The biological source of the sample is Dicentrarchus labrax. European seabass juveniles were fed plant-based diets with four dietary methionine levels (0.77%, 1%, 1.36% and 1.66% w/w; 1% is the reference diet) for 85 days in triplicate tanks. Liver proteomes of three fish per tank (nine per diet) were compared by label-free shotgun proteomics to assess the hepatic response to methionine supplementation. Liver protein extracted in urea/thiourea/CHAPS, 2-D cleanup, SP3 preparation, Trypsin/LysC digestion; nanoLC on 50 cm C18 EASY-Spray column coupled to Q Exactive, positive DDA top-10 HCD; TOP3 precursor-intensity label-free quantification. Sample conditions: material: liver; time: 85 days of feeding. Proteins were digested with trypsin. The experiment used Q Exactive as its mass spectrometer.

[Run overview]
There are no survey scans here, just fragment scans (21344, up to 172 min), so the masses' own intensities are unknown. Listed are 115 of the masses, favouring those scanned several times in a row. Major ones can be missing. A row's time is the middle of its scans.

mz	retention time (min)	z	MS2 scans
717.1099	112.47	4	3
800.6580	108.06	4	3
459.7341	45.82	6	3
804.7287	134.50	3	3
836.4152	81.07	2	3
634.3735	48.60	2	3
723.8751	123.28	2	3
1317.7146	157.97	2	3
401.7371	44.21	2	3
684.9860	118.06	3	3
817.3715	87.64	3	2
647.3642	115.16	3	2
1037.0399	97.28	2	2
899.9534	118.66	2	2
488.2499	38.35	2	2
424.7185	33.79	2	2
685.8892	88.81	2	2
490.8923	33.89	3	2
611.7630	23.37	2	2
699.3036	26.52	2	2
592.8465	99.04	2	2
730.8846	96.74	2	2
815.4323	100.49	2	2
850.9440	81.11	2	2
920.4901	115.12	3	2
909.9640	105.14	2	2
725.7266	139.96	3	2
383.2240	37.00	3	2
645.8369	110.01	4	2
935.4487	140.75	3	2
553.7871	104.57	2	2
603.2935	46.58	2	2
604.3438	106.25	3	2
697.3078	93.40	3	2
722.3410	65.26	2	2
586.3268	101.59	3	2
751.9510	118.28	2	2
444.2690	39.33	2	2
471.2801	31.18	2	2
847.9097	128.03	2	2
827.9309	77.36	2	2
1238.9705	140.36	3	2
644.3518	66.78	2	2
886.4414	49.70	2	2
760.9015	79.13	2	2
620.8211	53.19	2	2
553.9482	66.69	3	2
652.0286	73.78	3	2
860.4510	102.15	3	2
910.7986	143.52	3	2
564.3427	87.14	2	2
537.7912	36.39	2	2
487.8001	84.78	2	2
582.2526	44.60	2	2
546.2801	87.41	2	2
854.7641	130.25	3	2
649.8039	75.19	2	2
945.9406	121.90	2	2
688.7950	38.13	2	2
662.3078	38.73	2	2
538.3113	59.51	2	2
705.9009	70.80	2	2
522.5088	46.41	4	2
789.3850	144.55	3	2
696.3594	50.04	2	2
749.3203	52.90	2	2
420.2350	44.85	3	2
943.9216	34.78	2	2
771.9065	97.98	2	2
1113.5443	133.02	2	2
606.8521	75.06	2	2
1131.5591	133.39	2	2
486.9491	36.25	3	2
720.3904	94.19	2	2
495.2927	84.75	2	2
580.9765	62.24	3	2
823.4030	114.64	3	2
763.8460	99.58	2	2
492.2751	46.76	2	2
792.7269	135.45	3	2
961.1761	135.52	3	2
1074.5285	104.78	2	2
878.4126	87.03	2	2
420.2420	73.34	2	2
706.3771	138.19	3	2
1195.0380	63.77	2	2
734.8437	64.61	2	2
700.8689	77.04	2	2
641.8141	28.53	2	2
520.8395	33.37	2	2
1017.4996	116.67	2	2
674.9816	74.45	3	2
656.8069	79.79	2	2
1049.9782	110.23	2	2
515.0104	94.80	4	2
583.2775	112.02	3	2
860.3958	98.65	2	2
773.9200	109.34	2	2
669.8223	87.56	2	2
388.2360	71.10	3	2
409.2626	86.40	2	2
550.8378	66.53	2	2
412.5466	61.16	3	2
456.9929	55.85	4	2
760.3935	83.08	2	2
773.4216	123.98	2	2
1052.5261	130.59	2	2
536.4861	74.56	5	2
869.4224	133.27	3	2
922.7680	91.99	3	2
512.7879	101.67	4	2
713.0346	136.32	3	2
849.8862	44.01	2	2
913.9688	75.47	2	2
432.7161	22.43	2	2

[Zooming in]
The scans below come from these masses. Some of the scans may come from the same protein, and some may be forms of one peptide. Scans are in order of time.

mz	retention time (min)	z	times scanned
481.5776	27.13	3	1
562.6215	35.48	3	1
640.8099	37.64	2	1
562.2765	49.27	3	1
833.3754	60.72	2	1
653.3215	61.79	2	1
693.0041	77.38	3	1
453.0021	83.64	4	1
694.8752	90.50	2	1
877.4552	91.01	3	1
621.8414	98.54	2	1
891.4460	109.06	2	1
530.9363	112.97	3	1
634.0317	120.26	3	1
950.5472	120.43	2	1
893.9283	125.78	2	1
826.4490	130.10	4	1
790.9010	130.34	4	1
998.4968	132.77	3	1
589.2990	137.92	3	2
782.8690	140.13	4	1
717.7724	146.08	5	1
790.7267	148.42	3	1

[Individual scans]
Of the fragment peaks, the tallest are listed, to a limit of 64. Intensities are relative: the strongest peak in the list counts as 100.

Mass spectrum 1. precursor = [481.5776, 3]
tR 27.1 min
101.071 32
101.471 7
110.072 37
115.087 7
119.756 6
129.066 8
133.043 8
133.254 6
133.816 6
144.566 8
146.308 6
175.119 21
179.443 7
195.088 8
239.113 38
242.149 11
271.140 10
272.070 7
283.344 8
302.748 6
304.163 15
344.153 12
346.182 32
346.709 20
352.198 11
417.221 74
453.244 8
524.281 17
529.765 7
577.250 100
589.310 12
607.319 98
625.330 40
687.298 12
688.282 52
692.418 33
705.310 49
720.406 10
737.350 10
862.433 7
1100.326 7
Fragment ions:
y1+ +R: 175.119
y3+ +GN: 346.182
y4+ +A: 417.221
y5+ +C(+57.02): 577.250
y6+ +Q: 705.310
b2+ +HT: 239.113
b3+ +I: 352.198
b4+ +T: 453.244
b5+ +A: 524.281
b6+ +T: 625.330
y6-NH3+: 688.282
b6-H2O+: 607.319
b6-H2O++: 304.163
b7-H2O+: 720.406
internal AG: 129.066
internal LQ: 242.149
imm(Q): 101.071
imm(H): 110.072
imm(C(cam)): 133.043
Peptide: HTITATLQC(+57.02)AGNR (99%)
Source protein: Sulfite oxidase (suox, A0A8C4EDH6)

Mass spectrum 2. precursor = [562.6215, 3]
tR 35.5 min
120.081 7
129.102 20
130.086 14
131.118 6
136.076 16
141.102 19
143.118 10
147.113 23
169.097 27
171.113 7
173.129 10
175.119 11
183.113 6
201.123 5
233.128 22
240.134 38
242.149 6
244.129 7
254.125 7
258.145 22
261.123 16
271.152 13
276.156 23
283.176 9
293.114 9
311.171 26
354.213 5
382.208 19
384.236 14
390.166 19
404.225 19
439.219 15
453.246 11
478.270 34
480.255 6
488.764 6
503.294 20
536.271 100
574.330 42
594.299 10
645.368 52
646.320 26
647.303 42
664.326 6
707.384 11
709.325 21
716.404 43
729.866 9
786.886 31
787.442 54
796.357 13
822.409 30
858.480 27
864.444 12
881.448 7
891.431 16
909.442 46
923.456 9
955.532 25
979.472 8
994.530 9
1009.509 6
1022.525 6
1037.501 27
Fragment ions:
y1+ +K: 147.113
y2+ +E: 276.156
y3+ +Y: 439.219
y4+ +P: 536.271
y5+ +Q: 664.326
y7+ +SI: 864.444
y8+ +D: 979.472
y12++: 729.866
y13++ +N: 786.886
b3+ +INR: 384.236
b6+ +PPE: 707.384
b7+ +D: 822.409
b8+ +S: 909.442
b9+ +I: 1022.525
y1-H2O+: 129.102
y1-NH3+: 130.086
y2-H2O+: 258.145
y5-H2O+: 646.320
y5-NH3+: 647.303
b8-H2O+: 891.431
a8+: 881.448
a9+: 994.530
internal PYE: 390.166
internal RPPE: 480.255
imm(Y): 136.076
Peptide: INRPPEDSIQPYEK (99%)
Source protein: UTP--glucose-1-phosphate uridylyltransferase (LOC127355046, A0A8P4GLJ1)

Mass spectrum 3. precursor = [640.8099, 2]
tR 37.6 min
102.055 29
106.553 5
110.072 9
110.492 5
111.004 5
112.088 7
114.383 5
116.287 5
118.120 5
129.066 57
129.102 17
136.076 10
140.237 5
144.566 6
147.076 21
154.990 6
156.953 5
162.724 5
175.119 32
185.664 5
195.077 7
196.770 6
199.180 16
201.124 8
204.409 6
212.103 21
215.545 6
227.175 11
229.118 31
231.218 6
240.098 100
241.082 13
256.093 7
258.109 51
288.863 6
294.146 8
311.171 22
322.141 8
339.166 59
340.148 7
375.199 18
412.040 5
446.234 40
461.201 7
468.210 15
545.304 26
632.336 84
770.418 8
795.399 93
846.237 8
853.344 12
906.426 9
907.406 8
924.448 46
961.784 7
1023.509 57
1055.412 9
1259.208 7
Fragment ions:
y1+ +R: 175.119
y3+ +AE: 375.199
y4+ +A: 446.234
y5+ +V: 545.304
y6+ +S: 632.336
y7+ +Y: 795.399
y8+ +E: 924.448
y9+ +V: 1023.509
b2+ +EQ: 258.109
b8+: 906.426
b2-H2O+: 240.098
b2-NH3+: 241.082
b3-H2O+: 339.166
b3-NH3+: 340.148
b4-H2O+: 468.210
a1+: 102.055
internal VE-CO: 201.124
internal VE: 229.118
imm(R-NH3): 112.088
imm(Y): 136.076
Peptide: EQVEYSVAAER (99%)
Source protein: Acyl-coenzyme A thioesterase 11 (acot11a, A0A8C4D5Q0)

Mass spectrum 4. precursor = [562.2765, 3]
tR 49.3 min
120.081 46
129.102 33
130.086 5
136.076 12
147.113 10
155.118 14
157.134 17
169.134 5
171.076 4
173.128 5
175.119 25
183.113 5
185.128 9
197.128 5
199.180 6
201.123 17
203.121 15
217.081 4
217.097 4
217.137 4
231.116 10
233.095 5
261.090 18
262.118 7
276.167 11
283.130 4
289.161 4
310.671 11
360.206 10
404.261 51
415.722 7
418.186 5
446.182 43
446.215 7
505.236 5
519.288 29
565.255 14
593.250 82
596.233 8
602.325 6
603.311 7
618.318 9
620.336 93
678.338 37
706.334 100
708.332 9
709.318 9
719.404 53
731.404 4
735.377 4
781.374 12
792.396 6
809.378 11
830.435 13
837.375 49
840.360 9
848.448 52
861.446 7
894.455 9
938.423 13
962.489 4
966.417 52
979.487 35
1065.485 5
Fragment ions:
y1+ +R: 175.119
y2+ +T: 276.167
y3+ +K: 404.261
y4+ +D: 519.288
y5+ +T: 620.336
y5++: 310.671
y6+ +V: 719.404
y6++: 360.206
y7+ +E: 848.448
y8+ +M: 979.487
b3+ +RC(+57.02)E: 446.182
b4+ +F: 593.250
b5+ +I: 706.334
b6+ +M: 837.375
b7+ +E: 966.417
b8+ +V: 1065.485
y5-H2O+: 602.325
y5-NH3+: 603.311
y7-H2O+: 830.435
y7-H2O++: 415.722
a3+: 418.186
a4+: 565.255
a5+: 678.338
a6+: 809.378
a7+: 938.423
internal VT-CO: 173.128
internal VT-H2O: 183.113
internal VT: 201.123
internal TD: 217.081
internal ME-CO: 233.095
internal ME: 261.090
imm(F): 120.081
Peptide: RC(+57.02)EFIMEVTDKTR (99%)
Source protein: UTP--glucose-1-phosphate uridylyltransferase (LOC127355046, A0A8P4GLJ1)

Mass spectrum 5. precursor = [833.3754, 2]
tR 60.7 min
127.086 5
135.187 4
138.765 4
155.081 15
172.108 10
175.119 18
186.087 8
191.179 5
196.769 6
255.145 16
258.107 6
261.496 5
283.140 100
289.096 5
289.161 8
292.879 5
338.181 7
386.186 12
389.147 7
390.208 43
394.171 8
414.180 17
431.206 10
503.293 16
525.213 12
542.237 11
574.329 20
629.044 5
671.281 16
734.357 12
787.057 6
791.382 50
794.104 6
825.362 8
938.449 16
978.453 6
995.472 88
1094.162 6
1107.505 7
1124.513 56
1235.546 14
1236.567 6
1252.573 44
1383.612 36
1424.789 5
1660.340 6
Fragment ions:
y1+ +R: 175.119
y2+ +N: 289.161
y3+ +T: 390.208
y4+ +I: 503.293
y5+ +A: 574.329
y6+ +C(+57.02): 734.357
y7+ +G: 791.382
y8+ +F: 938.449
y9+ +G: 995.472
y10+ +E: 1124.513
y11+ +Q: 1252.573
y12+ +M: 1383.612
b2+ +PG: 155.081
b3+ +Q: 283.140
b4+ +M: 414.180
b5+ +Q: 542.237
b6+ +E: 671.281
y9-NH3+: 978.453
y11-NH3+: 1235.546
b5-NH3+: 525.213
a2+: 127.086
a3+: 255.145
a4+: 386.186
internal GQ: 186.087
internal QE: 258.107
internal GC(+57.02)A: 289.096
internal MQE: 389.147
Peptide: PGQMQEGFGC(+57.02)AITNR (99%)
Source protein: SERPINE1 mRNA binding protein 1a (serbp1a, A0A8C4HD50)

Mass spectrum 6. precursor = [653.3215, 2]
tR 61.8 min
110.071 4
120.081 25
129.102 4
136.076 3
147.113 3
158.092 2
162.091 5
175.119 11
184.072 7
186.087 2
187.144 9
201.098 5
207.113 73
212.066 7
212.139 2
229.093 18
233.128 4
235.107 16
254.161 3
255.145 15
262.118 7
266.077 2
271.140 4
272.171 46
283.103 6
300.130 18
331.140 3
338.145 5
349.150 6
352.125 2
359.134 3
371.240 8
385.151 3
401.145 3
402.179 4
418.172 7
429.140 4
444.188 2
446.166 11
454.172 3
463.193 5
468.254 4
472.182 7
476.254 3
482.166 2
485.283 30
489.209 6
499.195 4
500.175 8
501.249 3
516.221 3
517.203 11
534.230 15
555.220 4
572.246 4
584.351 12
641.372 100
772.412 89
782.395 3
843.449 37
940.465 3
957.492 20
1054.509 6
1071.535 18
Fragment ions:
y1+ +R: 175.119
y2+ +P: 272.171
y3+ +V: 371.240
y4+ +N: 485.283
y5+ +V: 584.351
y6+ +G: 641.372
y7+ +M: 772.412
y8+ +A: 843.449
y9+ +N: 957.492
y10+ +N: 1071.535
b2+ +SF: 235.107
b3+ +N: 349.150
b4+ +N: 463.193
b5+ +A: 534.230
y1-NH3+: 158.092
y2-H2O+: 254.161
y2-NH3+: 255.145
y4-NH3+: 468.254
y9-NH3+: 940.465
y10-NH3+: 1054.509
b3-H2O+: 331.140
b4-NH3+: 446.166
b5-H2O+: 516.221
b5-NH3+: 517.203
a2+: 207.113
internal NA: 186.087
internal NN-CO: 201.098
internal NN: 229.093
internal FN: 262.118
internal GVN: 271.140
internal NNA: 300.130
internal MGVN: 402.179
imm(F): 120.081
Peptide: SFNNAMGVNVPR (99%)
Source protein: UTP--glucose-1-phosphate uridylyltransferase (LOC127355046, A0A8P4GLJ1)

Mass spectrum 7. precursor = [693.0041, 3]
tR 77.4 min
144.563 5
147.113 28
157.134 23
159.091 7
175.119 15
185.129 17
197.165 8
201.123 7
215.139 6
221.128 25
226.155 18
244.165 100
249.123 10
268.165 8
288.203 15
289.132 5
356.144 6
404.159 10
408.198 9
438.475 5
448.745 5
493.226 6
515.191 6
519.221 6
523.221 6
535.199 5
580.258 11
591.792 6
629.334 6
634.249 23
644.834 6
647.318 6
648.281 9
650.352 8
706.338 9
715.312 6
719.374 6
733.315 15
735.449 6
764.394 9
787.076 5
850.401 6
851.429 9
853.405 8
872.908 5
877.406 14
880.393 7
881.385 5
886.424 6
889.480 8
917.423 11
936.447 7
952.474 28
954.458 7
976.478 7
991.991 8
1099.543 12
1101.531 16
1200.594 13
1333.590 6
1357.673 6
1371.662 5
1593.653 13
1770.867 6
Fragment ions:
y1+ +K: 147.113
y2+ +P: 244.165
y5+ +C(+57.02)KD: 647.318
y7+ +TE: 877.406
y8+ +V: 976.478
y11+ +FTF: 1371.662
b6+: 706.338
b7+ +F: 853.405
b8+ +T: 954.458
b9+ +F: 1101.531
b10+ +V: 1200.594
b15++: 917.423
y2-H2O+: 226.155
y14-NH3++: 881.385
b8-H2O+: 936.447
b10-H2O++: 591.792
internal C(+57.02)KD: 404.159
internal TEC(+57.02)K: 519.221
Peptide: KIGDEYFTFVTEC(+57.02)KDPK (98%)
Source protein: T-complex protein 1 subunit gamma (cct3, A0A8P4GF24)

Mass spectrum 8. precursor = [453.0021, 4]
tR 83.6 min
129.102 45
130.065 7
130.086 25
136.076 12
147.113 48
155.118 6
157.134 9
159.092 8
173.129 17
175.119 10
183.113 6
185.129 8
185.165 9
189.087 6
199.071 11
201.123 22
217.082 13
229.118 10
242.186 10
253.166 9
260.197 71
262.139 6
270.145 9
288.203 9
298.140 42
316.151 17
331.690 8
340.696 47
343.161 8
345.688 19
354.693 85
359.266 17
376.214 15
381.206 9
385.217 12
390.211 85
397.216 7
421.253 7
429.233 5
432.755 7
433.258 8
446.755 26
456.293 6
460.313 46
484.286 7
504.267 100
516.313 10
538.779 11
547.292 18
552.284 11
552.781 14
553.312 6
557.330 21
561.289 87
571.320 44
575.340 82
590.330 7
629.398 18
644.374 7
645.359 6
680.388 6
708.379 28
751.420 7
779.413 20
Fragment ions:
y1+ +K: 147.113
y2+ +L: 260.197
y3+ +V: 359.266
y4+ +T: 460.313
y5+ +D: 575.340
b3+ +LRD: 385.217
b4+ +V: 484.286
b5+ +S: 571.320
b6+ +H: 708.379
b6++: 354.693
b7+ +A: 779.413
b7++: 390.211
b8++ +L: 446.755
b9++ +D: 504.267
b10++ +N: 561.289
y1-H2O+: 129.102
y1-NH3+: 130.086
y2-H2O+: 242.186
y5-H2O+: 557.330
b2-NH3+: 253.166
b5-H2O+: 553.312
b6-H2O++: 345.688
b7-H2O++: 381.206
b10-H2O++: 552.284
a4+: 456.293
a6+: 680.388
a7+: 751.420
internal AL-CO: 157.134
internal TV-CO: 173.129
internal TV-H2O: 183.113
internal AL: 185.129
internal DT-CO: 189.087
internal DT-H2O: 199.071
internal TV: 201.123
internal DT: 217.082
internal LD: 229.118
internal DTV-H2O: 298.140
internal DTV: 316.151
internal LDN: 343.161
internal IDTV: 429.233
b10-H2O++ M+1: 552.781
Peptide: LRDVSHALDNIDTVLK (99%)
Source protein: Prominin 1 b (A0A8C4I9I1)

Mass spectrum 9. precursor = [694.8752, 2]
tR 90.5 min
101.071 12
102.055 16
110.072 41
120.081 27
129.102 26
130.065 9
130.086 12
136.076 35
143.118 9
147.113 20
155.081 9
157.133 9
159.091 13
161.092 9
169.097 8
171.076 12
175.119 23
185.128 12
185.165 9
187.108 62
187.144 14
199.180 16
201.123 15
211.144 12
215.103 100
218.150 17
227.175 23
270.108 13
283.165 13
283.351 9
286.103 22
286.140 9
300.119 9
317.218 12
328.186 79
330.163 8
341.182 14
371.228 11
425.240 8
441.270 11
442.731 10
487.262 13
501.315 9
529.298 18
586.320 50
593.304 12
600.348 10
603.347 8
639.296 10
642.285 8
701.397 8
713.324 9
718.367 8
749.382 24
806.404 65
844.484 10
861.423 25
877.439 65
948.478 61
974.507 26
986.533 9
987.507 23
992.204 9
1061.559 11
Fragment ions:
y1+ +K: 147.113
y2+ +A: 218.150
y3+ +V: 317.218
y5+ +PD: 529.298
y6+ +G: 586.320
y7+ +Y: 749.382
y8+ +G: 806.404
y9+ +A: 877.439
y10+ +A: 948.478
y11+ +L: 1061.559
b2+ +DV: 215.103
b3+ +L: 328.186
b4+ +L: 441.270
y1-H2O+: 129.102
y1-NH3+: 130.086
y2-NH3+: 201.123
a2+: 187.108
internal GP: 155.081
internal LA-CO: 157.133
internal LA: 185.128
internal LL-CO: 199.180
internal LL: 227.175
internal GPD: 270.108
internal DVA: 286.140
imm(Y): 136.076
Peptide: DVLLAAGYGPDVAK (99%)
Source protein: Sulfite oxidase (suox, A0A8C4EDH6)

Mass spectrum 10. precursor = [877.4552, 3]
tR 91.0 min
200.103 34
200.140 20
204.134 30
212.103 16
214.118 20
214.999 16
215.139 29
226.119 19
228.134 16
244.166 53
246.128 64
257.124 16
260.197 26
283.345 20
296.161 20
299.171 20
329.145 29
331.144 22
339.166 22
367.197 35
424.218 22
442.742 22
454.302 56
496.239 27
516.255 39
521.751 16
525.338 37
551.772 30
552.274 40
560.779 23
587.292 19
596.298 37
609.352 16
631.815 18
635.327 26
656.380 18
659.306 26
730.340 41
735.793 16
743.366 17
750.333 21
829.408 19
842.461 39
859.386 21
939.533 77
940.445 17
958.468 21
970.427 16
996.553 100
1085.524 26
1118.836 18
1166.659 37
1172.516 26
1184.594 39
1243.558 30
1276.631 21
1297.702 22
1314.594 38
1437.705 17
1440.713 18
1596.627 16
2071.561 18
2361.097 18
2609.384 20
Fragment ions:
y2+ +PK: 244.166
y4+ +PL: 454.302
y5+ +A: 525.338
y6+ +M: 656.380
y9+ +PSV: 939.533
y10+ +G: 996.553
y12+ +GI: 1166.659
y13+ +M: 1297.702
b6+: 635.327
b11++: 560.779
b12++ +A: 596.298
b13++ +A: 631.815
b10-H2O++: 516.255
b11-H2O++: 551.772
b12-H2O++: 587.292
internal AAA: 214.118
internal GIG: 228.134
internal AAMG: 331.144
b11-H2O++ M+1: 552.274
Peptide: AAQHQVNQATAAAAMGIGPSVMAPLPK (90%)
Source protein: Muscleblind-like splicing regulator 1 (LOC127367077, A0A8P4GMX5)

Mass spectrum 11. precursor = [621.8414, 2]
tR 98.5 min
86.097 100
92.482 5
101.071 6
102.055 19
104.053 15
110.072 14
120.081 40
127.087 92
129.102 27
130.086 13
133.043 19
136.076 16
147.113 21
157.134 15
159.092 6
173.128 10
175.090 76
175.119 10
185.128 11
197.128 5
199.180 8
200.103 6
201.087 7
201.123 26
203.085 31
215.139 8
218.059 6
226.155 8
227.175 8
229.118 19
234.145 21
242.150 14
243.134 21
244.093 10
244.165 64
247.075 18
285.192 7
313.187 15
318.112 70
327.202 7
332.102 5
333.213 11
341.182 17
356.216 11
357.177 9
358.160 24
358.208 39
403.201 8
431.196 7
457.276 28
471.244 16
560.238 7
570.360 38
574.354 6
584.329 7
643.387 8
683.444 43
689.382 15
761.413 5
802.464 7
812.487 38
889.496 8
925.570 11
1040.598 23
Fragment ions:
y1+ +K: 147.113
y2+ +P: 244.165
y3+ +N: 358.208
y4+ +V: 457.276
y5+ +I: 570.360
y6+ +I: 683.444
y7+ +E: 812.487
y8+ +L: 925.570
y9+ +D: 1040.598
b2+ +AM: 203.085
b3+ +D: 318.112
b4+ +L: 431.196
b5+ +E: 560.238
y1-H2O+: 129.102
y1-NH3+: 130.086
y2-H2O+: 226.155
y3-NH3+: 341.182
a2+: 175.090
a4+: 403.201
internal II-CO: 199.180
internal DL-CO: 201.123
internal LE-CO: 215.139
internal II: 227.175
internal DL: 229.118
internal LE: 243.134
internal MD: 247.075
internal IVN: 327.202
internal LEI: 356.216
internal DLE: 358.160
internal DLEI: 471.244
imm(L/I): 86.097
imm(E): 102.055
imm(M): 104.053
Peptide: AMDLEIIVNPK (99%)
Source protein: UTP--glucose-1-phosphate uridylyltransferase (LOC127355046, A0A8P4GLJ1)

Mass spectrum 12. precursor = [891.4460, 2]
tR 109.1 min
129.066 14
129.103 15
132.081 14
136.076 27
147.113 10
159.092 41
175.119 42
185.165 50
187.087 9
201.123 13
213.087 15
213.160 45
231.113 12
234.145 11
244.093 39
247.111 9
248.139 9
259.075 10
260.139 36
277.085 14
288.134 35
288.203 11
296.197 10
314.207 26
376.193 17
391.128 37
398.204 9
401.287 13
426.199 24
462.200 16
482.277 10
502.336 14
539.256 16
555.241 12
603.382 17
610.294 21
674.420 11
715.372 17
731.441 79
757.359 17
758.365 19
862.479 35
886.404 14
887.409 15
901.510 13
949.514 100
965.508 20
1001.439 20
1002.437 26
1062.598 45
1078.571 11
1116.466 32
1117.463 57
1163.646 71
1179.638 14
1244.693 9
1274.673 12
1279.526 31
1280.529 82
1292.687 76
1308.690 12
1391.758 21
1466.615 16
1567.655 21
Fragment ions: -
Peptide: unassigned

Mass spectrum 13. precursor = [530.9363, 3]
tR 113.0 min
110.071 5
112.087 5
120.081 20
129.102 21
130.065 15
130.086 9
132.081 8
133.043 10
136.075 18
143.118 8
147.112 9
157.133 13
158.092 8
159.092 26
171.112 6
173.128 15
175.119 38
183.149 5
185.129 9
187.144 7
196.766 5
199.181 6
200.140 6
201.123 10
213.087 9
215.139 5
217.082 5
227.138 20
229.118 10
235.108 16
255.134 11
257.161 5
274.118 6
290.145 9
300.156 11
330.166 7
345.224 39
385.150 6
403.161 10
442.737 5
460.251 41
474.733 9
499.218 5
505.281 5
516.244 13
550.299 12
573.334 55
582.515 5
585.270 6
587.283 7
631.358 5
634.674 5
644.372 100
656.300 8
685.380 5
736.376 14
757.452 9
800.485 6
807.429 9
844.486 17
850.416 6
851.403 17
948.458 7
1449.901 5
Fragment ions:
y1+ +R: 175.119
y3+ +AV: 345.224
y4+ +D: 460.251
y5+ +L: 573.334
y6+ +A: 644.372
y7+ +I: 757.452
y8+ +S: 844.486
b2+ +WS: 274.118
b3+ +E: 403.161
b4+ +L: 516.244
b5+ +A: 587.283
y1-NH3+: 158.092
y2-NH3+: 257.161
b3-H2O+: 385.150
internal AV-CO: 143.118
internal LA-CO: 157.133
internal AV: 171.112
internal SI-CO: 173.128
internal LA: 185.129
internal SI: 201.123
internal SE: 217.082
internal LD: 229.118
internal ALD: 300.156
internal SEL: 330.166
imm(R-NH3): 112.087
imm(C(cam)): 133.043
imm(W): 159.092
Peptide: WSELAC(+57.02)SIALDAVR (99%)
Source protein: T-complex protein 1 subunit gamma (cct3, A0A8P4GF24)

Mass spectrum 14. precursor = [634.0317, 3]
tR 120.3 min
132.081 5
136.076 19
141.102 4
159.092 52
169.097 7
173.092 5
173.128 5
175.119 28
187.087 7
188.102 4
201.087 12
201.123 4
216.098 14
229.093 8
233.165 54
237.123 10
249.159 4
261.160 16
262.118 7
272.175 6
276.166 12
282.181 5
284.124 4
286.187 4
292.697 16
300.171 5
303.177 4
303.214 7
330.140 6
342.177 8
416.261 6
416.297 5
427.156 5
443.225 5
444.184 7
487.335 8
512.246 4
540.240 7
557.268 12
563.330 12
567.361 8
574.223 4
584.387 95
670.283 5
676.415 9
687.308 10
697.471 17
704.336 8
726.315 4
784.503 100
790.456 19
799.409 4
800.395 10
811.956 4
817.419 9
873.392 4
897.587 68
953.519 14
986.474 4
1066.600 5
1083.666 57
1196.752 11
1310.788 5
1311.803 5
Fragment ions:
y1+ +R: 175.119
y2+ +K: 303.214
y3+ +I: 416.297
y4+ +A: 487.335
y5+ +P: 584.387
y5++: 292.697
y6+ +L: 697.471
y7+ +S: 784.503
y8+ +I: 897.587
y9+ +W: 1083.666
y10+ +L: 1196.752
y11+ +N: 1310.788
b2+ +IF: 261.160
b6+: 704.336
b7+ +L: 817.419
y2-NH3+: 286.187
y5-NH3+: 567.361
y14-NH3++: 811.956
b6-NH3+: 687.308
b7-H2O+: 799.409
b7-NH3+: 800.395
b8-NH3+: 986.474
a2+: 233.165
internal PA-CO: 141.102
internal PA: 169.097
internal IS-CO: 173.128
internal NT-CO: 188.102
internal IS: 201.123
internal NT: 216.098
internal NN: 229.093
internal FN: 262.118
internal LW-CO: 272.175
internal LPA: 282.181
internal LW: 300.171
internal NTN: 330.140
internal NNL: 342.177
internal TNNL: 443.225
internal NTNN: 444.184
imm(W): 159.092
Peptide: IFNTNNLWISLPAIKR (99%)
Source protein: UTP--glucose-1-phosphate uridylyltransferase (LOC127355046, A0A8P4GLJ1)

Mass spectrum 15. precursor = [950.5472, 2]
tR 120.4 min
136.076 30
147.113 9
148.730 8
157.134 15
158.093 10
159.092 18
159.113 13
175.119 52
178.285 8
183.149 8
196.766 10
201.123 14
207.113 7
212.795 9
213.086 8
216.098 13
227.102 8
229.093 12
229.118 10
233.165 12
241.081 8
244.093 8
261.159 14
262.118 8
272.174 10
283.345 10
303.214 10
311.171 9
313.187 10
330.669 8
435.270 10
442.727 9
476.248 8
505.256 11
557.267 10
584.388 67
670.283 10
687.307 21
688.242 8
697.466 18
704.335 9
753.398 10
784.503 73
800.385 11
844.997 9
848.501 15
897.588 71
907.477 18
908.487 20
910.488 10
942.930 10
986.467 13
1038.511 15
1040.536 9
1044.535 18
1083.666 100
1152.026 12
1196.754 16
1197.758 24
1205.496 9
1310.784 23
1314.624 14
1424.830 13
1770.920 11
Same neutral mass as scan 14, at another charge and at about the same time. Shared peaks include that scan's y2+, y5+, y6+, y7+, y8+, y9+, y10+ and y11+.
Fragment ions:
y1+ +R: 175.119
y2+ +K: 303.214
y5+ +PAI: 584.388
y6+ +L: 697.466
y7+ +S: 784.503
y8+ +I: 897.588
y9+ +W: 1083.666
y10+ +L: 1196.754
y11+ +N: 1310.784
y12+ +N: 1424.830
b2+ +IF: 261.159
b4+ +NT: 476.248
b6+ +NN: 704.335
y1-NH3+: 158.093
b6-NH3+: 687.307
b7-NH3+: 800.385
b8-NH3+: 986.467
a2+: 233.165
internal IS: 201.123
internal NT: 216.098
internal NN: 229.093
internal FN: 262.118
imm(W): 159.092
Peptide: IFNTNNLWISLPAIKR (99%)
Source protein: UTP--glucose-1-phosphate uridylyltransferase (LOC127355046, A0A8P4GLJ1)

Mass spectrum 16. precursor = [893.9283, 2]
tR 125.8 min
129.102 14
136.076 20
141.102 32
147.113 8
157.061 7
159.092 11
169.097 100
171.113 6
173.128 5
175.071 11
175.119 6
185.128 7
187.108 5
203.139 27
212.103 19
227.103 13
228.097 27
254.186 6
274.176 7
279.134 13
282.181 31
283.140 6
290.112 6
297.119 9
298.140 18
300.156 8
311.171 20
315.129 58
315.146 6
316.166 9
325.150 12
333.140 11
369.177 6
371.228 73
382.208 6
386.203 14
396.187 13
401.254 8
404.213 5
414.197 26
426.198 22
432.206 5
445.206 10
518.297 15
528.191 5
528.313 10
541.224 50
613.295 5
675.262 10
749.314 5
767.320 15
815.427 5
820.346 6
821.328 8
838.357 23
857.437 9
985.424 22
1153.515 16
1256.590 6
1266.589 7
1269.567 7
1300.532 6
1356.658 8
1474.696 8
Fragment ions:
y2+ +LA: 203.139
y3+ +A: 274.176
y4+ +P: 371.228
y5+ +F: 518.297
y8+ +PEA: 815.427
b2+ +SS: 175.071
b4+ +AS: 333.140
b5+ +V: 432.206
b13+: 1269.567
y2-H2O+: 185.128
b2-H2O+: 157.061
b3-H2O+: 228.097
b4-H2O+: 315.129
b5-H2O+: 414.197
a5+: 404.213
internal PAL: 282.181
internal PEA: 298.140
internal VPN: 311.171
internal AFP: 316.166
internal PNVD: 426.198
internal PEAF: 445.206
internal PNVDD: 541.224
internal PEAFPA: 613.295
Peptide: SSASVPNVDDPEAFPALA (90%)
Source protein: SERPINE1 mRNA binding protein 1a (serbp1a, A0A8C4HD50)

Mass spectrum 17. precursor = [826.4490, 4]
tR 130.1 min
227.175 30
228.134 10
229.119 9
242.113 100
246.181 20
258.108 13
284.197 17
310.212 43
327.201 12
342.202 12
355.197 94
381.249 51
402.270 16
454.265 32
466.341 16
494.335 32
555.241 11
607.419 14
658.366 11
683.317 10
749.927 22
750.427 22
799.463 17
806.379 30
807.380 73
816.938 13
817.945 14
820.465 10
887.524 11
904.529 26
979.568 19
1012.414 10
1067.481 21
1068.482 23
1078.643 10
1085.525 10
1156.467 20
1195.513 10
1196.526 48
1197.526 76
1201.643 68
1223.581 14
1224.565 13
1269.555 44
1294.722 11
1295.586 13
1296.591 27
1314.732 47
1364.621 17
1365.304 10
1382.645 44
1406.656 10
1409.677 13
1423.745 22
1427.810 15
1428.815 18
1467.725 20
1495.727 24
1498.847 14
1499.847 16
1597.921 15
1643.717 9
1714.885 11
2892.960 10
Fragment ions:
y2+ +VK: 246.181
y4+ +GV: 402.270
y8+: 887.524
y11+ +GEQ: 1201.643
y12+ +L: 1314.732
y13+ +I: 1427.810
y14+ +A: 1498.847
y14++: 749.927
y15+ +V: 1597.921
y15++: 799.463
y17++ +PL: 904.529
b2+ +LL: 227.175
b7+: 820.465
b12+: 1382.645
b13+ +I: 1495.727
b12-H2O+: 1364.621
b12-NH3++: 683.317
a13+: 1467.725
internal LVA: 284.197
internal PLV: 310.212
internal SGIP: 355.197
internal GIPL: 381.249
internal PLVAI: 494.335
internal PLVAIL: 607.419
y14++ M+1: 750.427
y13+ M+1: 1428.815
y14+ M+1: 1499.847
Peptide: LLSQLQHC(+57.02)EESGIPLVAILGEQELKDGVVK (90%)
Source protein: histidine--tRNA ligase (hars, A0A8C4GHM4)

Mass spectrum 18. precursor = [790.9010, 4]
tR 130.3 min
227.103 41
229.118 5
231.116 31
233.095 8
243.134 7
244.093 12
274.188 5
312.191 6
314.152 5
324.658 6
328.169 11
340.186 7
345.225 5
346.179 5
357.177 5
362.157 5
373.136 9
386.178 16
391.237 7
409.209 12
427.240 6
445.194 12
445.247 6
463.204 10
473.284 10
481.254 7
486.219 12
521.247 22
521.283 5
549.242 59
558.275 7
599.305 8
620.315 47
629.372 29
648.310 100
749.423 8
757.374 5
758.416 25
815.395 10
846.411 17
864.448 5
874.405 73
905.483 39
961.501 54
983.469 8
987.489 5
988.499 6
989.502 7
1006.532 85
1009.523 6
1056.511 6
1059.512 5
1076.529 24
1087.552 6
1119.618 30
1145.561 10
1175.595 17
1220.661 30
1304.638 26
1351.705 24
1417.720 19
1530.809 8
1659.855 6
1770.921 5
Fragment ions:
y3+ +MLK: 391.237
y6+ +TKE: 749.423
y7+ +D: 864.448
y8+ +P: 961.501
y8++: 481.254
y9+ +D: 1076.529
y10+ +V: 1175.595
y11+ +E: 1304.638
y12+ +I: 1417.720
y13+ +L: 1530.809
y14+ +E: 1659.855
y19++: 1087.552
b3+ +RDN: 386.178
b4+ +Y: 549.242
b5+ +V: 648.310
b5++: 324.658
b7+ +PE: 874.405
b8+ +I: 987.489
b10+ +SA: 1145.561
y9-NH3+: 1059.512
b9-H2O+: 1056.511
a4+: 521.247
a5+: 620.315
a7+: 846.411
internal PE: 227.103
internal LD: 229.118
internal EI: 243.134
internal DQ: 244.093
internal PEI: 340.186
internal LDQ: 357.177
internal DQE: 373.136
internal LDQE: 486.219
b8+ M+1: 988.499
b8+ M+2: 989.502
Peptide: RDNYVPEISALDQELIEVDPDTKEMLK (99%)
Source protein: Small ribosomal subunit protein eS17 (LOC127351145, A0A8C4I140)

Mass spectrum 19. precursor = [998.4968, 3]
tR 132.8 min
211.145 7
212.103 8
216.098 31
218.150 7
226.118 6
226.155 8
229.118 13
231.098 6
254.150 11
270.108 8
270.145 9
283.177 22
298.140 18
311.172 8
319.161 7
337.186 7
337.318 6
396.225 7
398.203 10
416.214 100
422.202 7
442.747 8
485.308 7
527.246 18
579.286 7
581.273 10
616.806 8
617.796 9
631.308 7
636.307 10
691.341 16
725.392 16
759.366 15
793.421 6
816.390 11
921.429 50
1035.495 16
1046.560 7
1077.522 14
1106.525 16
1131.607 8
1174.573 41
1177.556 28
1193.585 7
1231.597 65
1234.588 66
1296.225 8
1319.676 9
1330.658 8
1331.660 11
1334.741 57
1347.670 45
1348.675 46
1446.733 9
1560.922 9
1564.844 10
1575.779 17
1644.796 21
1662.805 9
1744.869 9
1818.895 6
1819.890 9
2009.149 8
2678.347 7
Fragment ions: -
Peptide: none found

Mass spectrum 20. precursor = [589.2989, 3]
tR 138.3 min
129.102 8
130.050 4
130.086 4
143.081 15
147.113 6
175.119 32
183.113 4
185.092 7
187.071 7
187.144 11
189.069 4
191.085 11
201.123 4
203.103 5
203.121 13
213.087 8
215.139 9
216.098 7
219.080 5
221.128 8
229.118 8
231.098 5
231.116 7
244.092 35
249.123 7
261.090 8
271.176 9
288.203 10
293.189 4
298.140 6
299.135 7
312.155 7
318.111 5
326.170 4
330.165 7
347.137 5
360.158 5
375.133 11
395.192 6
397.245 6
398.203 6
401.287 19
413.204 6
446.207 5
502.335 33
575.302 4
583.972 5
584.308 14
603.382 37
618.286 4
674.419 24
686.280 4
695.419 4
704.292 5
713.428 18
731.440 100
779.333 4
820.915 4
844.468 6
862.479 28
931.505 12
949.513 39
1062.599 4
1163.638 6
Fragment ions:
y1+ +R: 175.119
y2+ +L: 288.203
y3+ +I: 401.287
y5++ +SP: 293.189
b1+ +(+42.01)-S: 130.050
b2+ +G: 187.071
y2-NH3+: 271.176
Peptide: (+42.01)-SGHQFFHSPNSPILR (35%)
Source protein: EF-hand domain-containing protein (calm2a, A0A8P4KM49), if the peptide is right

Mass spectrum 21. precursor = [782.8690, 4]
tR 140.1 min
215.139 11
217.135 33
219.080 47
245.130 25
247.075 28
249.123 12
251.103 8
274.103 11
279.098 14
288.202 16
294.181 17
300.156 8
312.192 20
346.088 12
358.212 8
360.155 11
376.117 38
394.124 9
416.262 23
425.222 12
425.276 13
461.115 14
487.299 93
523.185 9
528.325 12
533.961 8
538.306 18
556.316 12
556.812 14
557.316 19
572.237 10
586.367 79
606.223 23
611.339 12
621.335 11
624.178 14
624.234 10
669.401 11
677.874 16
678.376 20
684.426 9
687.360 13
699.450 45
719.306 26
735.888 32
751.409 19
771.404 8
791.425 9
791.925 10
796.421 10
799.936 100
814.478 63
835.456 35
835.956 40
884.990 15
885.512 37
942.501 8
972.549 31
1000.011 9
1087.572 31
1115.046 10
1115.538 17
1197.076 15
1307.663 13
Fragment ions:
y4+: 528.325
y5+ +R: 684.426
y9++: 556.812
y10++ +E: 621.335
y11++ +L: 677.874
y12++ +F: 751.409
y13++ +P: 799.936
y14++ +A: 835.456
y15++ +V: 884.990
y17++ +DD: 1000.011
y19++ +DD: 1115.046
b2+ +DM: 247.075
b3+ +E: 376.117
b4+ +F: 523.185
b5+ +T: 624.234
y13-NH3++: 791.425
b5-H2O+: 606.223
b6-H2O+: 719.306
a2+: 219.080
internal LEG: 300.156
internal DDD: 346.088
internal PFL: 358.212
internal YDD: 394.124
internal DDDD: 461.115
y9++ M+1: 557.316
y11++ M+1: 678.376
y13-NH3++ M+1: 791.925
y14++ M+1: 835.956
y19++ M+1: 1115.538
Peptide: DMEFTIYDDDDVAPFLEGLEERPQRK (99%)
Source protein: Proteasome subunit alpha type (psma1, A0A8C4F3R5)
Probable co-eluting peptide: MLPTIIADNAGYDSADLVAQLR (3+, m/z 783.07): b2+ 245.130, y2+ 288.202, y3+ 416.262, y4+ 487.299, b5+ 556.316, y5+ 586.367, b6+ 669.401, y6+ 699.450, y7+ 814.478, y8+ 885.512, y9+ 972.549, y10+ 1087.572, y12+ 1307.663

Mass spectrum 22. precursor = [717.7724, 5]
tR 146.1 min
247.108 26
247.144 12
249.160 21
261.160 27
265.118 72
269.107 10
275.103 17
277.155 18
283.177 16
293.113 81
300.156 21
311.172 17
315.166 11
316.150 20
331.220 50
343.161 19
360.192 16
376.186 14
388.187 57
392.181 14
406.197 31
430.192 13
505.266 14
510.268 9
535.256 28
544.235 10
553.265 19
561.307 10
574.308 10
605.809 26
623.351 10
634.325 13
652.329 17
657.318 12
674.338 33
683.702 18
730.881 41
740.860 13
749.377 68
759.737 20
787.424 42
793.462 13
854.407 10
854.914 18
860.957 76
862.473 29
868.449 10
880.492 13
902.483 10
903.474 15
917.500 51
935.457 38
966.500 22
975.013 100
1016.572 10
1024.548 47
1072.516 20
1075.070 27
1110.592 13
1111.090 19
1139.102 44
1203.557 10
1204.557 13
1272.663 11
Fragment ions:
y2+ +RR: 331.220
y10++: 605.809
y11++ +H: 674.338
y12++ +L: 730.881
y13++ +I: 787.424
y14++ +F: 860.957
y14+++: 574.308
y15++ +L: 917.500
y16++ +D: 975.013
y17++ +V: 1024.548
y18++ +T: 1075.070
y19++ +A: 1110.592
y20++ +G: 1139.102
y20+++: 759.737
b2+ +EY: 293.113
b3+ +I: 406.197
b4+ +F: 553.265
b5+ +V: 652.329
b8+ +SNI: 966.500
b2-H2O+: 275.103
b3-H2O+: 388.187
b4-H2O+: 535.256
b5-H2O+: 634.325
a2+: 265.118
internal FV: 247.144
internal YI-CO: 249.160
internal IF: 261.160
internal YI: 277.155
internal SNI: 315.166
internal TVD: 316.150
internal NID: 343.161
internal DLF: 376.186
internal SNID: 430.192
y19++ M+1: 1111.090
Peptide: EYIFVSNIDNLGATVDLFILHHLMSQPADRR (99%)
Source protein: UTP--glucose-1-phosphate uridylyltransferase (LOC127355046, A0A8P4GLJ1)

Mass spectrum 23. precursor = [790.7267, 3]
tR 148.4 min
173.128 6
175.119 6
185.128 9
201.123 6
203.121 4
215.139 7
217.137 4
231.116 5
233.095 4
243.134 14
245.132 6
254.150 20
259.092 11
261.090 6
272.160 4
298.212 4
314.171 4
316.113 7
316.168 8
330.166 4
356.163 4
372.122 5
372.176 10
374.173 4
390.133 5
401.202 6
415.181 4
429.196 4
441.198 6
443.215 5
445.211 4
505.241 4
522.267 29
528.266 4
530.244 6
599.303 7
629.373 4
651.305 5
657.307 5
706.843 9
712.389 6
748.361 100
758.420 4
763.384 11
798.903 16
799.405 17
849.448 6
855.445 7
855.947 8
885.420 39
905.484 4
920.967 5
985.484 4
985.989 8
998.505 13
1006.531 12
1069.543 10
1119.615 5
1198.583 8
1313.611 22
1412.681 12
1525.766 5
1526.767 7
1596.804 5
Fragment ions:
y1+ +R: 175.119
y4+ +PYS: 522.267
y5+ +E: 651.305
y6+ +P: 748.361
y7+ +H: 885.420
y7++: 443.215
y8+ +L: 998.505
y9+ +A: 1069.543
y10+ +E: 1198.583
y11+ +D: 1313.611
y11++: 657.307
y12+ +V: 1412.681
y12++: 706.843
y13+ +L: 1525.766
y13++: 763.384
y14+ +A: 1596.804
y14++: 798.903
y15++ +L: 855.445
y16++ +M: 920.967
y17++ +E: 985.484
b3+ +ASL: 272.160
b4+ +E: 401.202
b5+ +E: 530.244
y4-NH3+: 505.241
b3-H2O+: 254.150
internal SL-CO: 173.128
internal LA: 185.128
internal SL: 201.123
internal LE-CO: 215.139
internal ML-CO: 217.137
internal EM-CO: 233.095
internal LE: 243.134
internal ML: 245.132
internal EE: 259.092
internal EM: 261.090
internal LAL: 298.212
internal EAL: 314.171
internal DEA: 316.113
internal MLA: 316.168
internal SLE: 330.166
internal EML-H2O: 356.163
internal EEM-H2O: 372.122
internal LEE: 372.176
internal EML: 374.173
internal EEM: 390.133
internal VDEA: 415.181
internal DEAL: 429.196
internal EMLA: 445.211
y14++ M+1: 799.405
y15++ M+1: 855.947
y17++ M+1: 985.989
y13+ M+1: 1526.767
Peptide: ASLEEMLALVDEALHPEPYSR (99%)
Source protein: N-acetylgalactosamine kinase (galk2, A0A8C4EIR2)

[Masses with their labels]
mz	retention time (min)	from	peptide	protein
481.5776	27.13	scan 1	HTITATLQC(+57.02)AGNR	suox
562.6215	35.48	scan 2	INRPPEDSIQPYEK	UTP--glucose-1-phosphate uridylyltransferase (A0A8P4GLJ1)
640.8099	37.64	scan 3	EQVEYSVAAER	acot11a
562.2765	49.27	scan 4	RC(+57.02)EFIMEVTDKTR	UTP--glucose-1-phosphate uridylyltransferase (A0A8P4GLJ1)
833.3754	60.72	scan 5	PGQMQEGFGC(+57.02)AITNR	serbp1a
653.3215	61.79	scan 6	SFNNAMGVNVPR	UTP--glucose-1-phosphate uridylyltransferase (A0A8P4GLJ1)
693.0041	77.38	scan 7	KIGDEYFTFVTEC(+57.02)KDPK	cct3
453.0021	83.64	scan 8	LRDVSHALDNIDTVLK	Prominin 1 b (A0A8C4I9I1)
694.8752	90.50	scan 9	DVLLAAGYGPDVAK	suox
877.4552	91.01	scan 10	AAQHQVNQATAAAAMGIGPSVMAPLPK	Muscleblind-like splicing regulator 1 (A0A8P4GMX5)
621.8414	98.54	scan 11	AMDLEIIVNPK	UTP--glucose-1-phosphate uridylyltransferase (A0A8P4GLJ1)
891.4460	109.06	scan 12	unknown	-
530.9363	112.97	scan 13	WSELAC(+57.02)SIALDAVR	cct3
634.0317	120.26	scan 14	IFNTNNLWISLPAIKR	UTP--glucose-1-phosphate uridylyltransferase (A0A8P4GLJ1)
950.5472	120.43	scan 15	IFNTNNLWISLPAIKR	UTP--glucose-1-phosphate uridylyltransferase (A0A8P4GLJ1)
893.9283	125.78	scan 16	SSASVPNVDDPEAFPALA	serbp1a
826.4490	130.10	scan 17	LLSQLQHC(+57.02)EESGIPLVAILGEQELKDGVVK	hars
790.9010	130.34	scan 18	RDNYVPEISALDQELIEVDPDTKEMLK	Small ribosomal subunit protein eS17 (A0A8C4I140)
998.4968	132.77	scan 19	unknown	-
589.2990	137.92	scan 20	(+42.01)-SGHQFFHSPNSPILR (only a guess)	calm2a, if the peptide is right
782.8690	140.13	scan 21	DMEFTIYDDDDVAPFLEGLEERPQRK	psma1
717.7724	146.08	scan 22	EYIFVSNIDNLGATVDLFILHHLMSQPADRR	UTP--glucose-1-phosphate uridylyltransferase (A0A8P4GLJ1)
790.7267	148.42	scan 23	ASLEEMLALVDEALHPEPYSR	galk2

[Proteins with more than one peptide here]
- Scans 1 and 9: 2 peptides of Sulfite oxidase (suox, A0A8C4EDH6). These scans cover residues 266-278 and 310-323 of its 572 residues.
- Scans 2, 4, 6, 11, 14, 15 and 22: 6 peptides of UTP--glucose-1-phosphate uridylyltransferase (LOC127355046, A0A8P4GLJ1). These scans cover residues 74-87, 241-283, 322-337, 343-353 and 374-385 of its 504 residues.
- Scans 5 and 16: 2 peptides of SERPINE1 mRNA binding protein 1a (serbp1a, A0A8C4HD50). These scans cover residues 2-16 and 396-413 of its 413 residues.
- Scans 7 and 13: 2 peptides of T-complex protein 1 subunit gamma (cct3, A0A8P4GF24). These scans cover residues 167-180 and 353-369 of its 540 residues.